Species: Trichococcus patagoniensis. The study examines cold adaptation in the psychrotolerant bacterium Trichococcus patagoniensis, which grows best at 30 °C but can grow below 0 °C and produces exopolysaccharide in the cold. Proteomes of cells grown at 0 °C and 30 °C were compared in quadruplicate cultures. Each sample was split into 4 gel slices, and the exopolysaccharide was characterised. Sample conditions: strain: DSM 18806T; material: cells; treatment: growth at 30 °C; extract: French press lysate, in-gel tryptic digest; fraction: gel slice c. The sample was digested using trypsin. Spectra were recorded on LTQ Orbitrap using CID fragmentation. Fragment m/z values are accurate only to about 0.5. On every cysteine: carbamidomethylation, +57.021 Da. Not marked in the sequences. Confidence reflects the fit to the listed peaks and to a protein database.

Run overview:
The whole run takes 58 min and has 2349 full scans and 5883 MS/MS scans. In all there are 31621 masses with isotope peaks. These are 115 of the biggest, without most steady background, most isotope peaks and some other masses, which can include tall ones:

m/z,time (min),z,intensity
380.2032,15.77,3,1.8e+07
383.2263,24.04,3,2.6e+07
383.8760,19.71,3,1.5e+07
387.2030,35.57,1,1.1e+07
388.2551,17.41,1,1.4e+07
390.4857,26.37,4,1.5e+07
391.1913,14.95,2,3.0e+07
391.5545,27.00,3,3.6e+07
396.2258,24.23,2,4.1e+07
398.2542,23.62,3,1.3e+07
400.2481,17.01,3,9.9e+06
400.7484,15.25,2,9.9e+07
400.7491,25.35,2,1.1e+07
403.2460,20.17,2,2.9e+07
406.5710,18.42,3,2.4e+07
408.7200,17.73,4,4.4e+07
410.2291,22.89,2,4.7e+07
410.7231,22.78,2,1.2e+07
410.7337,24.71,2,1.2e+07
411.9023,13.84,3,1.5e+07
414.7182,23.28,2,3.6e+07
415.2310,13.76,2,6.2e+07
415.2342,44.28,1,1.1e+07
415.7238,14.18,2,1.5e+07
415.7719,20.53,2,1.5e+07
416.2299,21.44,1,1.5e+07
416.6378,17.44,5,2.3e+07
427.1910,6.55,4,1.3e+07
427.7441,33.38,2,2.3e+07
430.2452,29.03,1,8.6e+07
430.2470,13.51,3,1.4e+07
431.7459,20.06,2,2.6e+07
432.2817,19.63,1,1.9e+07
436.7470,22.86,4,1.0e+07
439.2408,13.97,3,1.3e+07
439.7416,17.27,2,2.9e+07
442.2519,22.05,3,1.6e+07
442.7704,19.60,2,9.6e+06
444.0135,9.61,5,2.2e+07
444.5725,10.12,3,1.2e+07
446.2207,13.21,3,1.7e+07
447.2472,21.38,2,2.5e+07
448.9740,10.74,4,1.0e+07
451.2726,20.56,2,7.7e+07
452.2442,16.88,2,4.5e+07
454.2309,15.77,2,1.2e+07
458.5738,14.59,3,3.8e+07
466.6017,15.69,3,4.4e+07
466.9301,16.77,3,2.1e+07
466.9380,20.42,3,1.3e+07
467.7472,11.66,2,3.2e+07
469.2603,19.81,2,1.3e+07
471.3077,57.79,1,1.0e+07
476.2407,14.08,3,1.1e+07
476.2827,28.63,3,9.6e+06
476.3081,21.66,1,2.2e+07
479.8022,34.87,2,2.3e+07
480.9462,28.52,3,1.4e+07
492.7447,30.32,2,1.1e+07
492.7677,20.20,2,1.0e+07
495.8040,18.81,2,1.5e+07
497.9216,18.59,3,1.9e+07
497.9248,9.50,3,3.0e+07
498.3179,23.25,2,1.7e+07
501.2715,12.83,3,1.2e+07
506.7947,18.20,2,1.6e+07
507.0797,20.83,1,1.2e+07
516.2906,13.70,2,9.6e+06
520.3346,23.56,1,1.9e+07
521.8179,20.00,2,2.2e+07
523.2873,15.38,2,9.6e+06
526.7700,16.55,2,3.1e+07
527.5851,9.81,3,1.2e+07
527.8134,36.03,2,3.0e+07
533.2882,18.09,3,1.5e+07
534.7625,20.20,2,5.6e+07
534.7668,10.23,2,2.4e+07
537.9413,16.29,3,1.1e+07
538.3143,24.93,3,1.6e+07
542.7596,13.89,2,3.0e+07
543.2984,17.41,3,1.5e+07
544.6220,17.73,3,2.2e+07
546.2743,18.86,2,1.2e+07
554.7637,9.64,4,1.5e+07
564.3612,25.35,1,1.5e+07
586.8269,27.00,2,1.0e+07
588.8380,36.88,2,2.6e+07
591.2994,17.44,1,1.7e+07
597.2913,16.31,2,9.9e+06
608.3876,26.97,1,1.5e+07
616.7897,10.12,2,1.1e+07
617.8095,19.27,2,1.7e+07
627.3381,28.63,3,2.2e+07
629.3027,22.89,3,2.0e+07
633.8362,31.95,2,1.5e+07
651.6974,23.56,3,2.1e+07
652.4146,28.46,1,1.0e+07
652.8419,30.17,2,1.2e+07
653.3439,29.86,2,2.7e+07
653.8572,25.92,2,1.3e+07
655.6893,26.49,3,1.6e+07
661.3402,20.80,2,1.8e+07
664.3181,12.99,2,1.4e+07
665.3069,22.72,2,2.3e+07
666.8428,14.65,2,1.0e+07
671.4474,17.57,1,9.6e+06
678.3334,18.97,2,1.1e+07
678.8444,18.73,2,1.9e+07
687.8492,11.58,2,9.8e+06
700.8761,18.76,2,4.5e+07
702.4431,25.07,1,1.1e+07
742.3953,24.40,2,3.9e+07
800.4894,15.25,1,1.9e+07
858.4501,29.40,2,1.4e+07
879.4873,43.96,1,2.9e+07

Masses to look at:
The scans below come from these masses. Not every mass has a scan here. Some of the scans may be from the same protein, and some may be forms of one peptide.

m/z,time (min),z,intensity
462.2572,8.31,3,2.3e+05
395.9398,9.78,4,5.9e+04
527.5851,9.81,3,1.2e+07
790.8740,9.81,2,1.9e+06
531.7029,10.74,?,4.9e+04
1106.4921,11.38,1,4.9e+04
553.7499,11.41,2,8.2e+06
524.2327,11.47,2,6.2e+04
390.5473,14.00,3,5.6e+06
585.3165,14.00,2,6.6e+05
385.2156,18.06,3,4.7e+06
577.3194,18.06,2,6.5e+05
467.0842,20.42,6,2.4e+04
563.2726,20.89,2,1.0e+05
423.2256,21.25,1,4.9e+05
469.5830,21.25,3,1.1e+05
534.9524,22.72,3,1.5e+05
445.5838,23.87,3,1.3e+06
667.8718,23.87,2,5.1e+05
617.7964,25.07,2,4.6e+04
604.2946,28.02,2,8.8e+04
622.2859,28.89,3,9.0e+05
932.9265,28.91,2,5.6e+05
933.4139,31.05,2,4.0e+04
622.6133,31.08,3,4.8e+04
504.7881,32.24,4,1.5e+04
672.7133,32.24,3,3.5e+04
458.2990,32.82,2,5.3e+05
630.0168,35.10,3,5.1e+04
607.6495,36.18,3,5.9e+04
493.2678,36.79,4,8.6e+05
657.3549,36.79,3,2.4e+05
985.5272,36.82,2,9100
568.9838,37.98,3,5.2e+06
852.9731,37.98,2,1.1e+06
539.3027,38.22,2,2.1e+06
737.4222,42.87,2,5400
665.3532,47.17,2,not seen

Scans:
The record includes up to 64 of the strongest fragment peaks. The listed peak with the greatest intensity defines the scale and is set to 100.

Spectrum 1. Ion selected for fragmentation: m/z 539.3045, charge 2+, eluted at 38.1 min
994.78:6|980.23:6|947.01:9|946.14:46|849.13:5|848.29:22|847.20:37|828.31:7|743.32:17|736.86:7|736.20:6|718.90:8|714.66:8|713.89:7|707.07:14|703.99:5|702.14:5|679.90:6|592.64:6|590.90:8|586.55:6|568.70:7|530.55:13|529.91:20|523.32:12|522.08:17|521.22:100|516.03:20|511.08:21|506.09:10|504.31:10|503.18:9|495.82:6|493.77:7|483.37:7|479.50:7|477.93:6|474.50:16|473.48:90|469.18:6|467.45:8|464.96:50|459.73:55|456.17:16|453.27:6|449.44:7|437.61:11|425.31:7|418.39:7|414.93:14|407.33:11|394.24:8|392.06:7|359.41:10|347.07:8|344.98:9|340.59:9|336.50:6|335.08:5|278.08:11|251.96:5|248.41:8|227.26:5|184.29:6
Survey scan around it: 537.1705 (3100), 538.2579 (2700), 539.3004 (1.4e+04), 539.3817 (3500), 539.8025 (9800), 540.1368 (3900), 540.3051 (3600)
Peak labels:
b3	344.98
b7	847.20
b8	946.14
y4-NH3	456.17
b6-NH3	702.14
y4 or b8²⁺	473.48
b8+i	947.01
Top hit: TQDFLNKVL
ID confidence: confident
Source protein: Amino acid ABC transporter ATP-binding protein (PAAT family) (C8U37_12314, A0A2T5IBQ3)

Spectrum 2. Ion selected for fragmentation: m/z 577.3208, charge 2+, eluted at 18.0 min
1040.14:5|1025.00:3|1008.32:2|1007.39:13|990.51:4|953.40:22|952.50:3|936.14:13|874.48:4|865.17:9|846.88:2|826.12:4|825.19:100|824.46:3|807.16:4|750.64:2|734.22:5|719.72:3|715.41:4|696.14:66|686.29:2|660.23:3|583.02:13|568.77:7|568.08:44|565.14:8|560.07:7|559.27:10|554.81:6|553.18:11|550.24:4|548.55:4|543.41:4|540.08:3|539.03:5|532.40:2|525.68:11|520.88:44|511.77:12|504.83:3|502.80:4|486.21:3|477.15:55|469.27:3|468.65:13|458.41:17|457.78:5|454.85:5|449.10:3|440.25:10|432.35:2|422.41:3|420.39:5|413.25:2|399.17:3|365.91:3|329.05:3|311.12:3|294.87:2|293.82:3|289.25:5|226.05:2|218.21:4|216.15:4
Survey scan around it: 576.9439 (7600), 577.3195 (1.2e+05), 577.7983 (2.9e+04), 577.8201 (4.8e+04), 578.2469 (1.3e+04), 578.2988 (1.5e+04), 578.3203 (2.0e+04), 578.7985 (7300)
Peak labels:
y5	583.02
y6	696.14
y7	825.19
y8	953.40
y8²⁺	477.15
y9²⁺	520.88
b3	329.05
b6	734.22
b7	865.17
b8	936.14
b9	1007.39
y7-H2O	807.16
y9-H2O²⁺	511.77
b3-H2O	311.12
b4-H2O	440.25
b5-H2O	553.18
prec-H2O²⁺	568.08
y7+i	826.12
b9+i	1008.32
Top hit: LSKEIYMAAK
ID confidence: confident
Source protein: Probable transcriptional regulatory protein C8U37_109109 (C8U37_109109, A0A2T5IKK8)

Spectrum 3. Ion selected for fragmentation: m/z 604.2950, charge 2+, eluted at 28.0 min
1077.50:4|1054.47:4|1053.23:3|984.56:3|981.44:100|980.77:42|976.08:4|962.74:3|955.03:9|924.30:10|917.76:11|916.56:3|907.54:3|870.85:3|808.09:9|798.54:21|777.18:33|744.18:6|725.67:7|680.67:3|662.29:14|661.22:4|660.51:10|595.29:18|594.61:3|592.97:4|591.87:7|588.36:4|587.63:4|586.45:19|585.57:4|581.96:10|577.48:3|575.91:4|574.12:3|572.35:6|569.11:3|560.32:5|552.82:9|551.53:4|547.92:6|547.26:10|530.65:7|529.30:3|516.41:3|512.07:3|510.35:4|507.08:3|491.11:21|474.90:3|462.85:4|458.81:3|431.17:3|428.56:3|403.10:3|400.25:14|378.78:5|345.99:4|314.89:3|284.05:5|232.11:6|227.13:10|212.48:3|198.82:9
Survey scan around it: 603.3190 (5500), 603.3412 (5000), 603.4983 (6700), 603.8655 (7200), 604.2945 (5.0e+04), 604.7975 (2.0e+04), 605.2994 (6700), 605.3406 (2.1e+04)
Peak labels:
y2	232.11
y4	400.25
y5	547.26
y6	662.29
y7	777.18
y8	924.30
y9	981.44
y9²⁺	491.11
b2	227.13
b4	431.17
b6	661.22
y10-NH3	1077.50
prec-H2O²⁺	595.29
Top hit: LIGFDDM[Oxidation]PAGR
ID confidence: confident
Source protein: LacI family transcriptional regulator (C8U37_11643, A0A2T5IFX1)

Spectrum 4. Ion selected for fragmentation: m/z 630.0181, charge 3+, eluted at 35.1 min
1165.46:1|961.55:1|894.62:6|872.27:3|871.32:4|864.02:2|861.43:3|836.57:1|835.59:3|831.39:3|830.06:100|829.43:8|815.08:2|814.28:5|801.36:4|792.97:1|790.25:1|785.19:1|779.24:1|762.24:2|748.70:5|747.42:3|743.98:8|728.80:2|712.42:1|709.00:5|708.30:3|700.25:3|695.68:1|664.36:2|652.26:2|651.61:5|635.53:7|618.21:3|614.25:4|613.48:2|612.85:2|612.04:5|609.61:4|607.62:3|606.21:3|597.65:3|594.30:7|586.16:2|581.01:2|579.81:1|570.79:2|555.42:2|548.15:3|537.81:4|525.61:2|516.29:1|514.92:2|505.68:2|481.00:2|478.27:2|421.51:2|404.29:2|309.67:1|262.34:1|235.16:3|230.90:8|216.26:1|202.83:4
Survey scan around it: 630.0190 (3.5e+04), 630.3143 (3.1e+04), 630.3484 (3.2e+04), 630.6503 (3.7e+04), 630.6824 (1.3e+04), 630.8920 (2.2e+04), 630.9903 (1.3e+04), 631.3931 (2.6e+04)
Peak labels:
y8	814.28
b5	606.21
b9²⁺	537.81
y8+i	815.08
Top hit: HLELLVQQLNNPGDVAK
ID confidence: fairly confident
Source protein: Chromosome segregation DNA-binding protein (C8U37_11311, A0A2T5IIF8)

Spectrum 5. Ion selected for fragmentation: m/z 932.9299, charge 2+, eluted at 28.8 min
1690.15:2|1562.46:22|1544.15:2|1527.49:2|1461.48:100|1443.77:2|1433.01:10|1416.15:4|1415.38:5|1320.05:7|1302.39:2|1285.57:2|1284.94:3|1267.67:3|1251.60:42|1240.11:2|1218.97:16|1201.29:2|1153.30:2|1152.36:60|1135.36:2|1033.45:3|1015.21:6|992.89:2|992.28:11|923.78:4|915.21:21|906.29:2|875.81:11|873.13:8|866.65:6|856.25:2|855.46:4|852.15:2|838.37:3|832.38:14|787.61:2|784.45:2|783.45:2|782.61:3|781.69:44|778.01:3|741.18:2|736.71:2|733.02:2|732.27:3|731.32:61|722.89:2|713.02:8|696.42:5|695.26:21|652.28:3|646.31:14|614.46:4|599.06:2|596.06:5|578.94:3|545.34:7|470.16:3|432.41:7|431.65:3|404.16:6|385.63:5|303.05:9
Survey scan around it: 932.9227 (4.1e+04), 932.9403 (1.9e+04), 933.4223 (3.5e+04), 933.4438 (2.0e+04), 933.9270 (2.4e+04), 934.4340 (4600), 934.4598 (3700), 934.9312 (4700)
Peak labels:
y4	545.34
y5	646.31
y7	832.38
y8	992.28
y9	1152.36
y10	1251.60
y12	1461.48
y12²⁺	731.32
y13²⁺	781.69
y15²⁺	875.81
b4	404.16
b8	873.13
b9	1033.45
y9-NH3	1135.36
b6-H2O	596.06
b7-H2O	695.26
b8-H2O	855.46
b9-H2O	1015.21
b11-H2O	1201.29
b12-H2O	1302.39
b13-H2O	1415.38
y2 or b3	303.05
b14 or y13	1562.46
prec-H2O²⁺	923.78
y9+i	1153.30
Top hit: NGMTPIVCCGETLEQR
ID confidence: confident
Source protein: Triosephosphate isomerase (tpiA, A0A2T5IN60)

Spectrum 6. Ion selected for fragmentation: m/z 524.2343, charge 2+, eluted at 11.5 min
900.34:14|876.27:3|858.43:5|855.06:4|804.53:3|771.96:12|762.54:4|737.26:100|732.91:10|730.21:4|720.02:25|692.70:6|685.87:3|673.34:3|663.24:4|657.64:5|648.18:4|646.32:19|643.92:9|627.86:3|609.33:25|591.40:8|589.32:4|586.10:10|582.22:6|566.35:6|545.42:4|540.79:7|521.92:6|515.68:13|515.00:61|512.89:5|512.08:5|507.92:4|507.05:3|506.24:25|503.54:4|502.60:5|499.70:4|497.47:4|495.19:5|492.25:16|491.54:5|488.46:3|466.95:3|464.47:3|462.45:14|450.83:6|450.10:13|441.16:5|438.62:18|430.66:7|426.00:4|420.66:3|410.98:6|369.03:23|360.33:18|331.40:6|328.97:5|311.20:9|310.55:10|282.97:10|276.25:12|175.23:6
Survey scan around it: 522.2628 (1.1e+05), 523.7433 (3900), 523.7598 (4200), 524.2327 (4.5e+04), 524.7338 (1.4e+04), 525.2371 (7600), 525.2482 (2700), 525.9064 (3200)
Peak labels:
y1	175.23
y2	276.25
y4	462.45
y5	609.33
y6	737.26
y6²⁺	369.03
y7	900.34
b2	311.20
b4	586.10
y6-H2O²⁺	360.33
a2	282.97
prec-H2O²⁺	515.00
Top hit: FYQM[Oxidation]GETR
ID confidence: confident
Source protein: Putative ABC transport system ATP-binding protein (C8U37_106112, A0A2T5IMD1)

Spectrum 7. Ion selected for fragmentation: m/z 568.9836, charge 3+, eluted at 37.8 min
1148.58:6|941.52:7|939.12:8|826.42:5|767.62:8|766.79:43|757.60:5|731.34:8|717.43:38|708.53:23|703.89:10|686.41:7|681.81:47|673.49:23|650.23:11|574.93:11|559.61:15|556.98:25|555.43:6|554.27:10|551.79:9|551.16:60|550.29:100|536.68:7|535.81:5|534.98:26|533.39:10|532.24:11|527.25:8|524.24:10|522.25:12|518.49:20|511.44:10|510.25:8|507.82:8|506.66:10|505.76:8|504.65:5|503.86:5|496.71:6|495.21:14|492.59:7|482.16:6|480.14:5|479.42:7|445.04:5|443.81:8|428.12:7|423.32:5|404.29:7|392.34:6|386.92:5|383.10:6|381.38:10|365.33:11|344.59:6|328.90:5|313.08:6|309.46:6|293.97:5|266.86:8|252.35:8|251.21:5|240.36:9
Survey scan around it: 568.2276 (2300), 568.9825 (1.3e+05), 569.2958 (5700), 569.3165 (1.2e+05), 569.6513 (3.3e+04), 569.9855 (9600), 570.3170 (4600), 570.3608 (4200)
Peak labels:
y10	1148.58
y10²⁺	574.93
y12²⁺	681.81
y13²⁺	717.43
y14²⁺	766.79
b8²⁺	381.38
b11²⁺	559.61
b7-H2O	686.41
b11-H2O²⁺	550.29
Top hit: ATVATIFGQEVADKVR
ID confidence: fairly confident
Source protein: Triosephosphate isomerase (tpiA, A0A2T5IN60)

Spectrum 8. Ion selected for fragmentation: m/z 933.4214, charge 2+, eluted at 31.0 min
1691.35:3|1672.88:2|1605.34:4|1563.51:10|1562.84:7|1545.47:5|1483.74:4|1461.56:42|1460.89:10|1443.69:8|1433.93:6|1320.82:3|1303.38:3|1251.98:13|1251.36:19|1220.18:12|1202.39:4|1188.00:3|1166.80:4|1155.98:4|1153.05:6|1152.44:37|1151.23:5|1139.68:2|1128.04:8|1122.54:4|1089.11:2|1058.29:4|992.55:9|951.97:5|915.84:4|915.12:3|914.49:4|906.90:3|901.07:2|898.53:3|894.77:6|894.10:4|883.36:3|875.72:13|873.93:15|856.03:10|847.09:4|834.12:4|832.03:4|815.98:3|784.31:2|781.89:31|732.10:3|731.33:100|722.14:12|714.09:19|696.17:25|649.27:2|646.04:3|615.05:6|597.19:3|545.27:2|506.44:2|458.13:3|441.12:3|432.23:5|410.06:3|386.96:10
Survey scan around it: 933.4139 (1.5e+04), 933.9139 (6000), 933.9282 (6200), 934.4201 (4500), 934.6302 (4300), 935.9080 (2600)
Against scan 5, the neutral mass is about 0.98 Da heavier. Shared peaks include that scan's y5, y8, y9, y10, y12, y12²⁺, y13²⁺ and y15²⁺.
Peak labels:
y3	432.23
y4	545.27
y5	646.04
y8	992.55
y9	1152.44
y10	1251.36
y12	1461.56
y12²⁺	731.33
y13²⁺	781.89
y15²⁺	875.72
b6	615.05
b7	714.09
b11	1220.18
b14	1563.51
y12-H2O²⁺	722.14
b4-H2O	386.96
b6-H2O	597.19
b7-H2O	696.17
b8-H2O	856.03
b11-H2O	1202.39
b12-H2O	1303.38
Top hit: N[Deamidated]GMTPIVCCGETLEQR
ID confidence: confident
Source protein: Triosephosphate isomerase (tpiA, A0A2T5IN60)

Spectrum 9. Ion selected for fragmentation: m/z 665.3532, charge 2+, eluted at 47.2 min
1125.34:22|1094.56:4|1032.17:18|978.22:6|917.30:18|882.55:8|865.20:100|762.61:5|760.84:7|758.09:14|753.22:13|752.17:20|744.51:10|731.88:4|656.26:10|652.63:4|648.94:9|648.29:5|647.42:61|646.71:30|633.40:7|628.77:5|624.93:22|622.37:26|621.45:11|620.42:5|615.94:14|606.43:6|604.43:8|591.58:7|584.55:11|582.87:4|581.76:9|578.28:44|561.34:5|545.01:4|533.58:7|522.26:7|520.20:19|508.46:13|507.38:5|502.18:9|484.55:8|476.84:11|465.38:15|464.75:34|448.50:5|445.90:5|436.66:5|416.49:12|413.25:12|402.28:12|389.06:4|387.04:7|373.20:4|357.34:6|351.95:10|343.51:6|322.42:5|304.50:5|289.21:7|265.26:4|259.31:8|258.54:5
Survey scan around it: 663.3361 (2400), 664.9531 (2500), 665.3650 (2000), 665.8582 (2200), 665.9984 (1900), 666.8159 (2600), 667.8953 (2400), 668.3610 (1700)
Peak labels:
y3	351.95
y4	464.75
y5	578.28
y8	917.30
y9	1032.17
b4	413.25
b7	752.17
b8	865.20
b9	978.22
b10	1125.34
prec-H2O²⁺	656.26
b7+i	753.22
Top hit: LLADPELLLM[Oxidation]EG
ID confidence: confident
Source protein: Dihydrolipoamide acetyltransferase component of pyruvate dehydrogenase complex (C8U37_101219, A0A2T5IRD0)

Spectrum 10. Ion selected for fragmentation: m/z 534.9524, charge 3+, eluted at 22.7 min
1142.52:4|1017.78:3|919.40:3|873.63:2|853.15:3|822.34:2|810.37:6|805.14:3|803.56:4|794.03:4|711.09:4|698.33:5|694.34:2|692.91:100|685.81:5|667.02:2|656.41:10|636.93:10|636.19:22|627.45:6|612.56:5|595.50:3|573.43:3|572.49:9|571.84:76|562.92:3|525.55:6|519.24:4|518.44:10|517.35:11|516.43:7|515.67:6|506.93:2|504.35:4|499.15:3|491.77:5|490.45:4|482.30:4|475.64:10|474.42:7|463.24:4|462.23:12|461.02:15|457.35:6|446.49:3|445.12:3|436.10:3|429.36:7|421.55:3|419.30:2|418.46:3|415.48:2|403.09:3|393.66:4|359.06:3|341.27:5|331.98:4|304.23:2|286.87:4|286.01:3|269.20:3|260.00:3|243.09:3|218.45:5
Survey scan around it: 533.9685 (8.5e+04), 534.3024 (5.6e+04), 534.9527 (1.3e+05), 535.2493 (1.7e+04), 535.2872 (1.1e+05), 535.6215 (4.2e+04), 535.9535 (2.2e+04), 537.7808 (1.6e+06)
Peak labels:
y10	1142.52
y10²⁺	571.84
y11²⁺	636.19
y12²⁺	692.91
b4	461.02
a3	304.23
Top hit: AFLEPTPEQVKESK
ID confidence: fairly confident
Source protein: Phosphoribosylformylglycinamidine synthase subunit PurL (purL, A0A2T5IIH5)

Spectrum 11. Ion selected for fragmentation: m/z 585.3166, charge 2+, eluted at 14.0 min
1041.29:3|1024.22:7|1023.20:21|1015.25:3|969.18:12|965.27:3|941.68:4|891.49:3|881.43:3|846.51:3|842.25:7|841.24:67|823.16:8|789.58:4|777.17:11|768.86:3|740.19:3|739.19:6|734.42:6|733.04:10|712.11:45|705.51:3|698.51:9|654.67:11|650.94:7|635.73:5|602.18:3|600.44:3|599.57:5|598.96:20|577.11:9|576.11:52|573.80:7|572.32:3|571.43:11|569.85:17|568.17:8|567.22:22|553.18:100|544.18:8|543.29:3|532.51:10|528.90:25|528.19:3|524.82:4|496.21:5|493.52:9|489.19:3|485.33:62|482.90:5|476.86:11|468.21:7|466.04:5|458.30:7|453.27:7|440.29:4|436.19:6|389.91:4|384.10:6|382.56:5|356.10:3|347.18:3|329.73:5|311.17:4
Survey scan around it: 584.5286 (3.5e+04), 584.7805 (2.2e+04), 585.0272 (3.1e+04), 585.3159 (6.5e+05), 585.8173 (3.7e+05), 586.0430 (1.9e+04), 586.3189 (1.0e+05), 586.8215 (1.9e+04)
Against scan 2, this peptide measures about 15.99 Da heavier. Moved by the same mass: scan 2's b9 to 1023.20, y5 to 598.96, y6 to 712.11, y7 to 841.24, y8 to 969.18.
Peak labels:
y4	436.19
y5	598.96
y6	712.11
y7	841.24
y8	969.18
y8²⁺	485.33
y9²⁺	528.90
b9	1023.20
y7-H2O	823.16
b5-H2O	553.18
prec-H2O²⁺	576.11
y7+i	842.25
b9+i	1024.22
Top hit: LSKEIYM[Oxidation]AAK
ID confidence: confident
Source protein: Probable transcriptional regulatory protein C8U37_109109 (C8U37_109109, A0A2T5IKK8)

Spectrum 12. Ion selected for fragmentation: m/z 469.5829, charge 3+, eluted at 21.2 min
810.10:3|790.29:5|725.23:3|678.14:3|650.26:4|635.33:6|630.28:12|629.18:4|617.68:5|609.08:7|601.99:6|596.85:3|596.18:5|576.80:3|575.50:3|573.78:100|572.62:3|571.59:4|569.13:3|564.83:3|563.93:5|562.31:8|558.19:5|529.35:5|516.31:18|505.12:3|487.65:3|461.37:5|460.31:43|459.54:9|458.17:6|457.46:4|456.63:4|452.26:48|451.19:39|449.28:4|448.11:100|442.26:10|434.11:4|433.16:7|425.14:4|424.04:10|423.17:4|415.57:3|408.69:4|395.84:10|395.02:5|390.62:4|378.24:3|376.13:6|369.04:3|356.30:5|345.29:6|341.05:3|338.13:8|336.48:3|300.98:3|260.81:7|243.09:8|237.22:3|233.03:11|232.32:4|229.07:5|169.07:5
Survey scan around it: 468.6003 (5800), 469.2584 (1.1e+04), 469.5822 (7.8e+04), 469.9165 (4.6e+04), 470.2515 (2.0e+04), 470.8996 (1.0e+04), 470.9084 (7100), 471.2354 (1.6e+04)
Peak labels:
y7²⁺	395.84
y8²⁺	452.26
y10²⁺	516.31
y11²⁺	573.78
y12²⁺	630.28
b3	376.13
b4	433.16
b2-H2O	243.09
a2	233.03
Top hit: M[Oxidation]IDGALTTDIKGR
ID confidence: confident
Source protein: DegV family protein with EDD domain (C8U37_10797, A0A2T5ILN1)

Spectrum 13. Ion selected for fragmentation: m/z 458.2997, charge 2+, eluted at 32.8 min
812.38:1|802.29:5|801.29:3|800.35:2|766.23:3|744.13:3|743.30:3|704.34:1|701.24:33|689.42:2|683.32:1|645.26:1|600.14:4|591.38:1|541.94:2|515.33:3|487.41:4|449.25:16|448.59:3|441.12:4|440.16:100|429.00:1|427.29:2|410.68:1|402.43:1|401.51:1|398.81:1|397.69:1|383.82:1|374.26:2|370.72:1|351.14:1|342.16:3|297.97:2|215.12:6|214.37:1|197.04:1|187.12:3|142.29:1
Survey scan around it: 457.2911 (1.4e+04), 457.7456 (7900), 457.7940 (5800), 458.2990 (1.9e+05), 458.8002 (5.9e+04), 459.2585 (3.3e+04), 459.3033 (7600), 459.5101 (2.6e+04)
Peak labels:
y3	374.26
y5	600.14
y6	701.24
y7	802.29
b2	215.12
y6-H2O²⁺	342.16
a2	187.12
prec-H2O²⁺	449.25
Top hit: ITTLLNIK
ID confidence: confident
Source protein: DegV family protein with EDD domain (C8U37_10797, A0A2T5ILN1)

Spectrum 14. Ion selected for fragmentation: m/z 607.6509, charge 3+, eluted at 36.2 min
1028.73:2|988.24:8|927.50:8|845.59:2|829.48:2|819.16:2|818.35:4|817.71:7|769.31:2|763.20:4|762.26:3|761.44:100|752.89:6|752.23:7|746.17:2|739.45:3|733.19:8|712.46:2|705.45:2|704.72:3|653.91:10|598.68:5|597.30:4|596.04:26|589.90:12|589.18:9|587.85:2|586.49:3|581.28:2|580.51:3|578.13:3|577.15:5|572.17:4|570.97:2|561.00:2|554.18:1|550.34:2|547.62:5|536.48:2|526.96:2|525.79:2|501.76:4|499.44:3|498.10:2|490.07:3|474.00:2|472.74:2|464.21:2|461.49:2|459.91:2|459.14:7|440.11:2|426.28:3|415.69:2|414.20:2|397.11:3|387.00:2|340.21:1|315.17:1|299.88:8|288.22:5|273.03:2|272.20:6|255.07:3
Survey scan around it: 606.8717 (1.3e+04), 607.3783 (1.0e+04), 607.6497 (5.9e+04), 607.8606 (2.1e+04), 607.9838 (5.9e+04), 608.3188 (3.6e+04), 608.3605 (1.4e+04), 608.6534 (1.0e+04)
Peak labels: -
Top hit: not identified

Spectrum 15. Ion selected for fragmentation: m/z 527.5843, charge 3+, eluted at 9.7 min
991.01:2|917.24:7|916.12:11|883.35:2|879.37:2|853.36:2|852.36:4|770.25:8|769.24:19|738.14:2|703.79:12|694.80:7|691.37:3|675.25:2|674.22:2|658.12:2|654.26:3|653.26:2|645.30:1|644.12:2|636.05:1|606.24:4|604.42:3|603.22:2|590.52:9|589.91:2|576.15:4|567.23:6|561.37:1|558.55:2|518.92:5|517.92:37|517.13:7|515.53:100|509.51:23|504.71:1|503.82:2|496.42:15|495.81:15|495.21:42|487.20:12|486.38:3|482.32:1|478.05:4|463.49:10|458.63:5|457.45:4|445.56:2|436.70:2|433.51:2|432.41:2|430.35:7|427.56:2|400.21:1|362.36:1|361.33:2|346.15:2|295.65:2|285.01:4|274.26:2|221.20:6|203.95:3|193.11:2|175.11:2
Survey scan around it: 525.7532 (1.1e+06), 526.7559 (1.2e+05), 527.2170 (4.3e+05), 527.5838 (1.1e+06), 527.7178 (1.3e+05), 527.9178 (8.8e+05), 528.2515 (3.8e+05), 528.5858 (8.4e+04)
Peak labels:
y2	274.26
y4	430.35
y6	691.37
b5-H2O	457.45
b10-H2O²⁺ or y9-H2O²⁺	487.20
y5 or b6	590.52
b14²⁺ or y13²⁺	703.79
Top hit: SSTAKDANDTCGVVR
ID confidence: confident
Source protein: Triosephosphate isomerase (tpiA, A0A2T5IN60)

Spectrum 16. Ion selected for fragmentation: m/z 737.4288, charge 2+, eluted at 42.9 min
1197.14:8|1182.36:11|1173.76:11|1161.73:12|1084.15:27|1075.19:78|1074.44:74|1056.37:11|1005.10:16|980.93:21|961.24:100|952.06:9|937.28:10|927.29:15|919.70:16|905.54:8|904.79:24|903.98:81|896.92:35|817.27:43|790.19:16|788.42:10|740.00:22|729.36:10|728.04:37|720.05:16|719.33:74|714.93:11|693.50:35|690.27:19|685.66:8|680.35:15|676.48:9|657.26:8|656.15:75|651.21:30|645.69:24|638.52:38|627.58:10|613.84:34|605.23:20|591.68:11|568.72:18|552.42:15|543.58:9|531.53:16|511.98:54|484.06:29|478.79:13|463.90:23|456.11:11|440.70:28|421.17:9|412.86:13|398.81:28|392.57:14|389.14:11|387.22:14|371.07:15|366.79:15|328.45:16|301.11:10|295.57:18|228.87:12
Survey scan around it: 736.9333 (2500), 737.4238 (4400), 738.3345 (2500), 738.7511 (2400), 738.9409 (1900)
Peak labels:
y3	389.14
y6	720.05
y7	817.27
y9	961.24
y10	1074.44
b2	228.87
b4	398.81
b5	511.98
b7	656.15
b10	937.28
a5	484.06
a4 or y3-H2O	371.07
y10-H2O or a11	1056.37
prec-H2O²⁺	728.04
b7+i	657.26
Top hit: VEAVIGSPALFLEK at M+1
ID confidence: confident
Source protein: Triosephosphate isomerase (tpiA, A0A2T5IN60)

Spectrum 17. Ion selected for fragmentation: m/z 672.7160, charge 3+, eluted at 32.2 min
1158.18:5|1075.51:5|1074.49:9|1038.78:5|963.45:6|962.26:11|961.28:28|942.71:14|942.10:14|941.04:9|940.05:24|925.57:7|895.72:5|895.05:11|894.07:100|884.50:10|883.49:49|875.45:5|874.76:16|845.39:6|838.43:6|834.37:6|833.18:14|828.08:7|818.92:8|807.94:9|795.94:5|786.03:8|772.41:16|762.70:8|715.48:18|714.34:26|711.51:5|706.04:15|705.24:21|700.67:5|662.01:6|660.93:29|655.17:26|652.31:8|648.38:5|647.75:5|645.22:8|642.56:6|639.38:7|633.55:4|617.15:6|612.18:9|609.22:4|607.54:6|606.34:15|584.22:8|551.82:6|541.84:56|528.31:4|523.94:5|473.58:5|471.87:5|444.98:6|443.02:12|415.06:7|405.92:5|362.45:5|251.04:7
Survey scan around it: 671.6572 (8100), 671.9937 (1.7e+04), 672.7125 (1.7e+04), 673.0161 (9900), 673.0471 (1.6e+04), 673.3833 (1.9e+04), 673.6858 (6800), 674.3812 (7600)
Peak labels:
y6	617.15
y7	714.34
y9²⁺	471.87
y10²⁺	528.31
y14²⁺	762.70
y15²⁺	818.92
y16²⁺	883.49
y17²⁺	940.05
b2	251.04
b5	606.34
b6	705.24
b7	833.18
b8	961.28
b9	1074.49
b11²⁺	652.31
b7+i	834.37
b8+i	962.26
b9+i	1075.51
Top hit: HLELLVQQLNNPGDVAKK
ID confidence: confident
Source protein: Chromosome segregation DNA-binding protein (C8U37_11311, A0A2T5IIF8)

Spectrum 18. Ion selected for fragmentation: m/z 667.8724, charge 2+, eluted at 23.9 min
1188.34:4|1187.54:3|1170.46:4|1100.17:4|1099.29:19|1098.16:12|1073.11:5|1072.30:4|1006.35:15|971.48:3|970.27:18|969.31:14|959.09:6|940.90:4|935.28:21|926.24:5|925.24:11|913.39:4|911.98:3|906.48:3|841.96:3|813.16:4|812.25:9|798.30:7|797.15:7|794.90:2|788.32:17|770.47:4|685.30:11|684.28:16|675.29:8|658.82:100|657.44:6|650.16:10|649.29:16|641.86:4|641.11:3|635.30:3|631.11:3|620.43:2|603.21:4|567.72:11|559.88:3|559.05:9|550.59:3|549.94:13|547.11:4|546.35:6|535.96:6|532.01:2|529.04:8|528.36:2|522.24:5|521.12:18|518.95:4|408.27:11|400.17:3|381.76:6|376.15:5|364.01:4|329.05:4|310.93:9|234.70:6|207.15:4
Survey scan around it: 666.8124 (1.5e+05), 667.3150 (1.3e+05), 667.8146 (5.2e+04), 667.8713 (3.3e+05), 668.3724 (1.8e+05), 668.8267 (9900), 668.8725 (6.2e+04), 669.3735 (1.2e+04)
Peak labels:
y3	376.15
y5	546.35
y6	675.29
y7	788.32
y8	935.28
y9	1006.35
y10²⁺	567.72
y11²⁺	603.21
b3	329.05
b4	400.17
y5-H2O	528.36
y7-H2O	770.47
y11-H2O	1187.54
b3-H2O	310.93
b5-H2O	529.04
b11-H2O	1170.46
prec-H2O²⁺	658.82
Top hit: EAQAFIEAVKTK
ID confidence: confident
Source protein: Triosephosphate isomerase (tpiA, A0A2T5IN60)

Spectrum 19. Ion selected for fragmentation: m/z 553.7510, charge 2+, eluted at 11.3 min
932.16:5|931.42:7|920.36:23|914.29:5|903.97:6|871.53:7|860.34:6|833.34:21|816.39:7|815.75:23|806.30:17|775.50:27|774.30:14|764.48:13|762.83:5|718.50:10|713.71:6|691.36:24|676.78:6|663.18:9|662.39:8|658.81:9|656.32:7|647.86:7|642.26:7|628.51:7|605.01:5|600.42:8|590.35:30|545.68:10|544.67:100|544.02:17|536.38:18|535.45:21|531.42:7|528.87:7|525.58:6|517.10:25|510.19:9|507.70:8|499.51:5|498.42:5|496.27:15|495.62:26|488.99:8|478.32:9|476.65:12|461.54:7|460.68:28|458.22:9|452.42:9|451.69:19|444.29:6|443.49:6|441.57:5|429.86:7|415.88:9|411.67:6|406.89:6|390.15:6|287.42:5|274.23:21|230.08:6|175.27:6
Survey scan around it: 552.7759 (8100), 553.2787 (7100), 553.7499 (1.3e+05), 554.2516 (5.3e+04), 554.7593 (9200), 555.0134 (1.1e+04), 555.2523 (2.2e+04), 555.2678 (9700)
Peak labels:
y1	175.27
y2	274.23
y5	590.35
y6	691.36
y7	806.30
y8	920.36
y8²⁺	460.68
y9²⁺	496.27
b4	415.88
b5	517.10
b8	833.34
b8-NH3	816.39
b9-H2O	914.29
prec-H2O²⁺	544.67
Top hit: DANDTCGVVR
ID confidence: confident
Source protein: Triosephosphate isomerase (tpiA, A0A2T5IN60)

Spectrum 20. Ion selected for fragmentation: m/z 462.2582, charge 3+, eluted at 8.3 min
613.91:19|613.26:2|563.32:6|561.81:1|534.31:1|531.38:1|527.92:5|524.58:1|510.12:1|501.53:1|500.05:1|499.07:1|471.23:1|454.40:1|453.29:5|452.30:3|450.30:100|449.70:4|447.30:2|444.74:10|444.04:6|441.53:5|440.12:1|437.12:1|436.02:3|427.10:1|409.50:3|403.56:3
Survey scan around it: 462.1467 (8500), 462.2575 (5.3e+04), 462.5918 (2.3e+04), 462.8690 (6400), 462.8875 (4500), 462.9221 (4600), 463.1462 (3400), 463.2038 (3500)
Peak labels:
y10²⁺	527.92
y11²⁺	563.32
y12²⁺	613.91
y4-H2O	452.30
y4-NH3	453.29
y4-NH3+i	454.40
Top hit: GTTALNAGKTVHSK
ID confidence: fairly confident
Source protein: GntR family transcriptional regulator (C8U37_1196, A0A2T5IDS7)

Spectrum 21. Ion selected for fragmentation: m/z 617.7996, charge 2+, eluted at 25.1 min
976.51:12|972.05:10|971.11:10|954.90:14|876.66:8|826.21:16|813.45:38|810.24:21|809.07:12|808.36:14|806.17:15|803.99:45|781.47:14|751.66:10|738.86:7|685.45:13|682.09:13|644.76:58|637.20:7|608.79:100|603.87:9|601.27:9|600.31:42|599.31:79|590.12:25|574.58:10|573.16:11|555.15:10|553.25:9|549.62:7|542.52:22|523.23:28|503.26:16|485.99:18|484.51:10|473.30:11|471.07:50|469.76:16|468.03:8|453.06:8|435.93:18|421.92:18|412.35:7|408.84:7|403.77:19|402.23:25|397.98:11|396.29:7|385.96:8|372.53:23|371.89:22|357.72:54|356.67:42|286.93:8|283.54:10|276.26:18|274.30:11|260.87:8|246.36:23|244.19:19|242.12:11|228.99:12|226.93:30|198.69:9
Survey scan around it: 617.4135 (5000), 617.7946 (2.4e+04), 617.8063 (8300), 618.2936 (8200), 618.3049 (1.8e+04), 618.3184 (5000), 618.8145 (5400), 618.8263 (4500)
Peak labels:
y5	685.45
y6	813.45
y7	976.51
b4	421.92
b7	826.21
y2-NH3	228.99
b3-NH3	242.12
b7-H2O	808.36
prec-H2O²⁺	608.79
Top hit: GNSYQYLYAR
ID confidence: confident
Source protein: ABC-2 type transport system permease protein (C8U37_10141, A0A2T5IQU4)

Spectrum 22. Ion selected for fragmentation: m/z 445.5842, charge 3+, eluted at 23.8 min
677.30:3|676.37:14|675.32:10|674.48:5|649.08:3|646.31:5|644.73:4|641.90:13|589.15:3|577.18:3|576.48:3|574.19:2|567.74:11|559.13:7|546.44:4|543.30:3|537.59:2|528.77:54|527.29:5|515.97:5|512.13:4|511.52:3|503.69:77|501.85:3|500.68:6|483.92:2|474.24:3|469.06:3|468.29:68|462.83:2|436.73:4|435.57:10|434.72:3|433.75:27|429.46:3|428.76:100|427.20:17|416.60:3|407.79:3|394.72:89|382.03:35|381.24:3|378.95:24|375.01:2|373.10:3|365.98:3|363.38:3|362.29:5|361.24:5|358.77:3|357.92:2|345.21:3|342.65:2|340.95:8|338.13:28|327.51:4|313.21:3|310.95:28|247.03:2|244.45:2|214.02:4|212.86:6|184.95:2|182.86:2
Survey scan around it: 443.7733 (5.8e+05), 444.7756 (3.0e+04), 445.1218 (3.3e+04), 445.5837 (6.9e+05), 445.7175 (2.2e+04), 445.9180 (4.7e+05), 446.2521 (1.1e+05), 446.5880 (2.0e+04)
Same neutral mass as scan 18, at another charge and at about the same time. Shared peaks include scan 18's y5, y6 and y10²⁺.
Peak labels:
y5	546.44
y6	675.32
y6²⁺	338.13
y7²⁺	394.72
y8²⁺	468.29
y9²⁺	503.69
y10²⁺	567.74
y10³⁺	378.95
Top hit: EAQAFIEAVKTK
ID confidence: confident
Source protein: Triosephosphate isomerase (tpiA, A0A2T5IN60)

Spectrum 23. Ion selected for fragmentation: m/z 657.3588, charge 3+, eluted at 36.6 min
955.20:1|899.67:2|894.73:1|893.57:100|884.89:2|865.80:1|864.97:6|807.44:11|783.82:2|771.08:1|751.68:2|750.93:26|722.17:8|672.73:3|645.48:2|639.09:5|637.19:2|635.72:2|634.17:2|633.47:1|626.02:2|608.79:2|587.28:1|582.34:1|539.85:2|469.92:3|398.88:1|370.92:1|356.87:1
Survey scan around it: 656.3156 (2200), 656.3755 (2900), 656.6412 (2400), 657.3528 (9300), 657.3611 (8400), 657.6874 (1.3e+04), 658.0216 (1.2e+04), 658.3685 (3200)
Peak labels:
y11²⁺	672.73
y12²⁺	722.17
y13²⁺	750.93
y14²⁺	807.44
y15²⁺	864.97
y16²⁺	893.57
b5	469.92
Top hit: ALGDLGVDYVIIGHSERR
ID confidence: fairly confident
Source protein: Triosephosphate isomerase (tpiA, A0A2T5IN60)

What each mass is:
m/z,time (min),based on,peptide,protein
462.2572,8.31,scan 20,GTTALNAGKTVHSK,GntR family transcriptional regulator (A0A2T5IDS7)
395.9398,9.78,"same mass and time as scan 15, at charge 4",SSTAKDANDTCGVVR,tpiA
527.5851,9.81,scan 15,SSTAKDANDTCGVVR,tpiA
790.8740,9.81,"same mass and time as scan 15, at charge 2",SSTAKDANDTCGVVR,tpiA
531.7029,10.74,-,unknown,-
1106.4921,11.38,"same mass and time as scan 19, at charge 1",DANDTCGVVR,tpiA
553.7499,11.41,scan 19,DANDTCGVVR,tpiA
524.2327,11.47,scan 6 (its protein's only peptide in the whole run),FYQM[Oxidation]GETR,Putative ABC transport system ATP-binding protein (A0A2T5IMD1) (rests on one peptide)
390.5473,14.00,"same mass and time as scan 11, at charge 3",LSKEIYM[Oxidation]AAK,Probable transcriptional regulatory protein C8U37_109109 (A0A2T5IKK8)
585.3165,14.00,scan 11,LSKEIYM[Oxidation]AAK,Probable transcriptional regulatory protein C8U37_109109 (A0A2T5IKK8)
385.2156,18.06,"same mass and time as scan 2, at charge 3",LSKEIYMAAK,Probable transcriptional regulatory protein C8U37_109109 (A0A2T5IKK8)
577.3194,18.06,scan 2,LSKEIYMAAK,Probable transcriptional regulatory protein C8U37_109109 (A0A2T5IKK8)
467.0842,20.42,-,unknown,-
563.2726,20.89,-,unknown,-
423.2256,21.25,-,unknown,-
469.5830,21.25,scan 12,M[Oxidation]IDGALTTDIKGR,DegV family protein with EDD domain (A0A2T5ILN1)
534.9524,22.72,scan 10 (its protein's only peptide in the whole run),AFLEPTPEQVKESK,purL (rests on one peptide)
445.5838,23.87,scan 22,EAQAFIEAVKTK,tpiA
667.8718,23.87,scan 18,EAQAFIEAVKTK,tpiA
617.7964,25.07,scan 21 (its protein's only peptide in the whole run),GNSYQYLYAR,ABC-2 type transport system permease protein (A0A2T5IQU4) (rests on one peptide)
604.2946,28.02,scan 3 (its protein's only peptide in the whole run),LIGFDDM[Oxidation]PAGR,LacI family transcriptional regulator (A0A2T5IFX1) (rests on one peptide)
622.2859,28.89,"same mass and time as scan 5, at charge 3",NGMTPIVCCGETLEQR,tpiA
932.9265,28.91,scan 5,NGMTPIVCCGETLEQR,tpiA
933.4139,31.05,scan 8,N[Deamidated]GMTPIVCCGETLEQR,tpiA
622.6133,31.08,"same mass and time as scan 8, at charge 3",N[Deamidated]GMTPIVCCGETLEQR,tpiA
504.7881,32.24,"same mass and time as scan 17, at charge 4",HLELLVQQLNNPGDVAKK,Chromosome segregation DNA-binding protein (A0A2T5IIF8)
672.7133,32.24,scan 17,HLELLVQQLNNPGDVAKK,Chromosome segregation DNA-binding protein (A0A2T5IIF8)
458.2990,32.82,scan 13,ITTLLNIK,DegV family protein with EDD domain (A0A2T5ILN1)
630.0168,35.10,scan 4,HLELLVQQLNNPGDVAK,Chromosome segregation DNA-binding protein (A0A2T5IIF8)
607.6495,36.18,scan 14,unknown,-
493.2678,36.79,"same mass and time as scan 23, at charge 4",ALGDLGVDYVIIGHSERR,tpiA
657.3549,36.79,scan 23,ALGDLGVDYVIIGHSERR,tpiA
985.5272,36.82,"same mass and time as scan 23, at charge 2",ALGDLGVDYVIIGHSERR,tpiA
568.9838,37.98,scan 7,ATVATIFGQEVADKVR,tpiA
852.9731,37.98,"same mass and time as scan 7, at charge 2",ATVATIFGQEVADKVR,tpiA
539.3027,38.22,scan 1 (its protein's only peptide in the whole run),TQDFLNKVL,Amino acid ABC transporter ATP-binding protein (PAAT family) (A0A2T5IBQ3) (rests on one peptide)
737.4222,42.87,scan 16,VEAVIGSPALFLEK at M+1,tpiA
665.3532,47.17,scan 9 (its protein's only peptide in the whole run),LLADPELLLM[Oxidation]EG,Dihydrolipoamide acetyltransferase component of pyruvate dehydrogenase complex (A0A2T5IRD0) (rests on one peptide)

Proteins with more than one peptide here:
- Scans 4 and 17: 2 peptides of Chromosome segregation DNA-binding protein (C8U37_11311, A0A2T5IIF8). These scans cover residues 218-235 of its 297 residues.
- Scans 5, 7, 8, 15, 16, 18, 19, 22 and 23: 7 peptides of Triosephosphate isomerase (tpiA, A0A2T5IN60). These scans cover residues 18-29, 36-49, 82-99, 119-134 and 177-207 of its 251 residues.
- Scans 12 and 13: 2 peptides of DegV family protein with EDD domain (C8U37_10797, A0A2T5ILN1). These scans cover residues 179-186 and 191-203 of its 283 residues.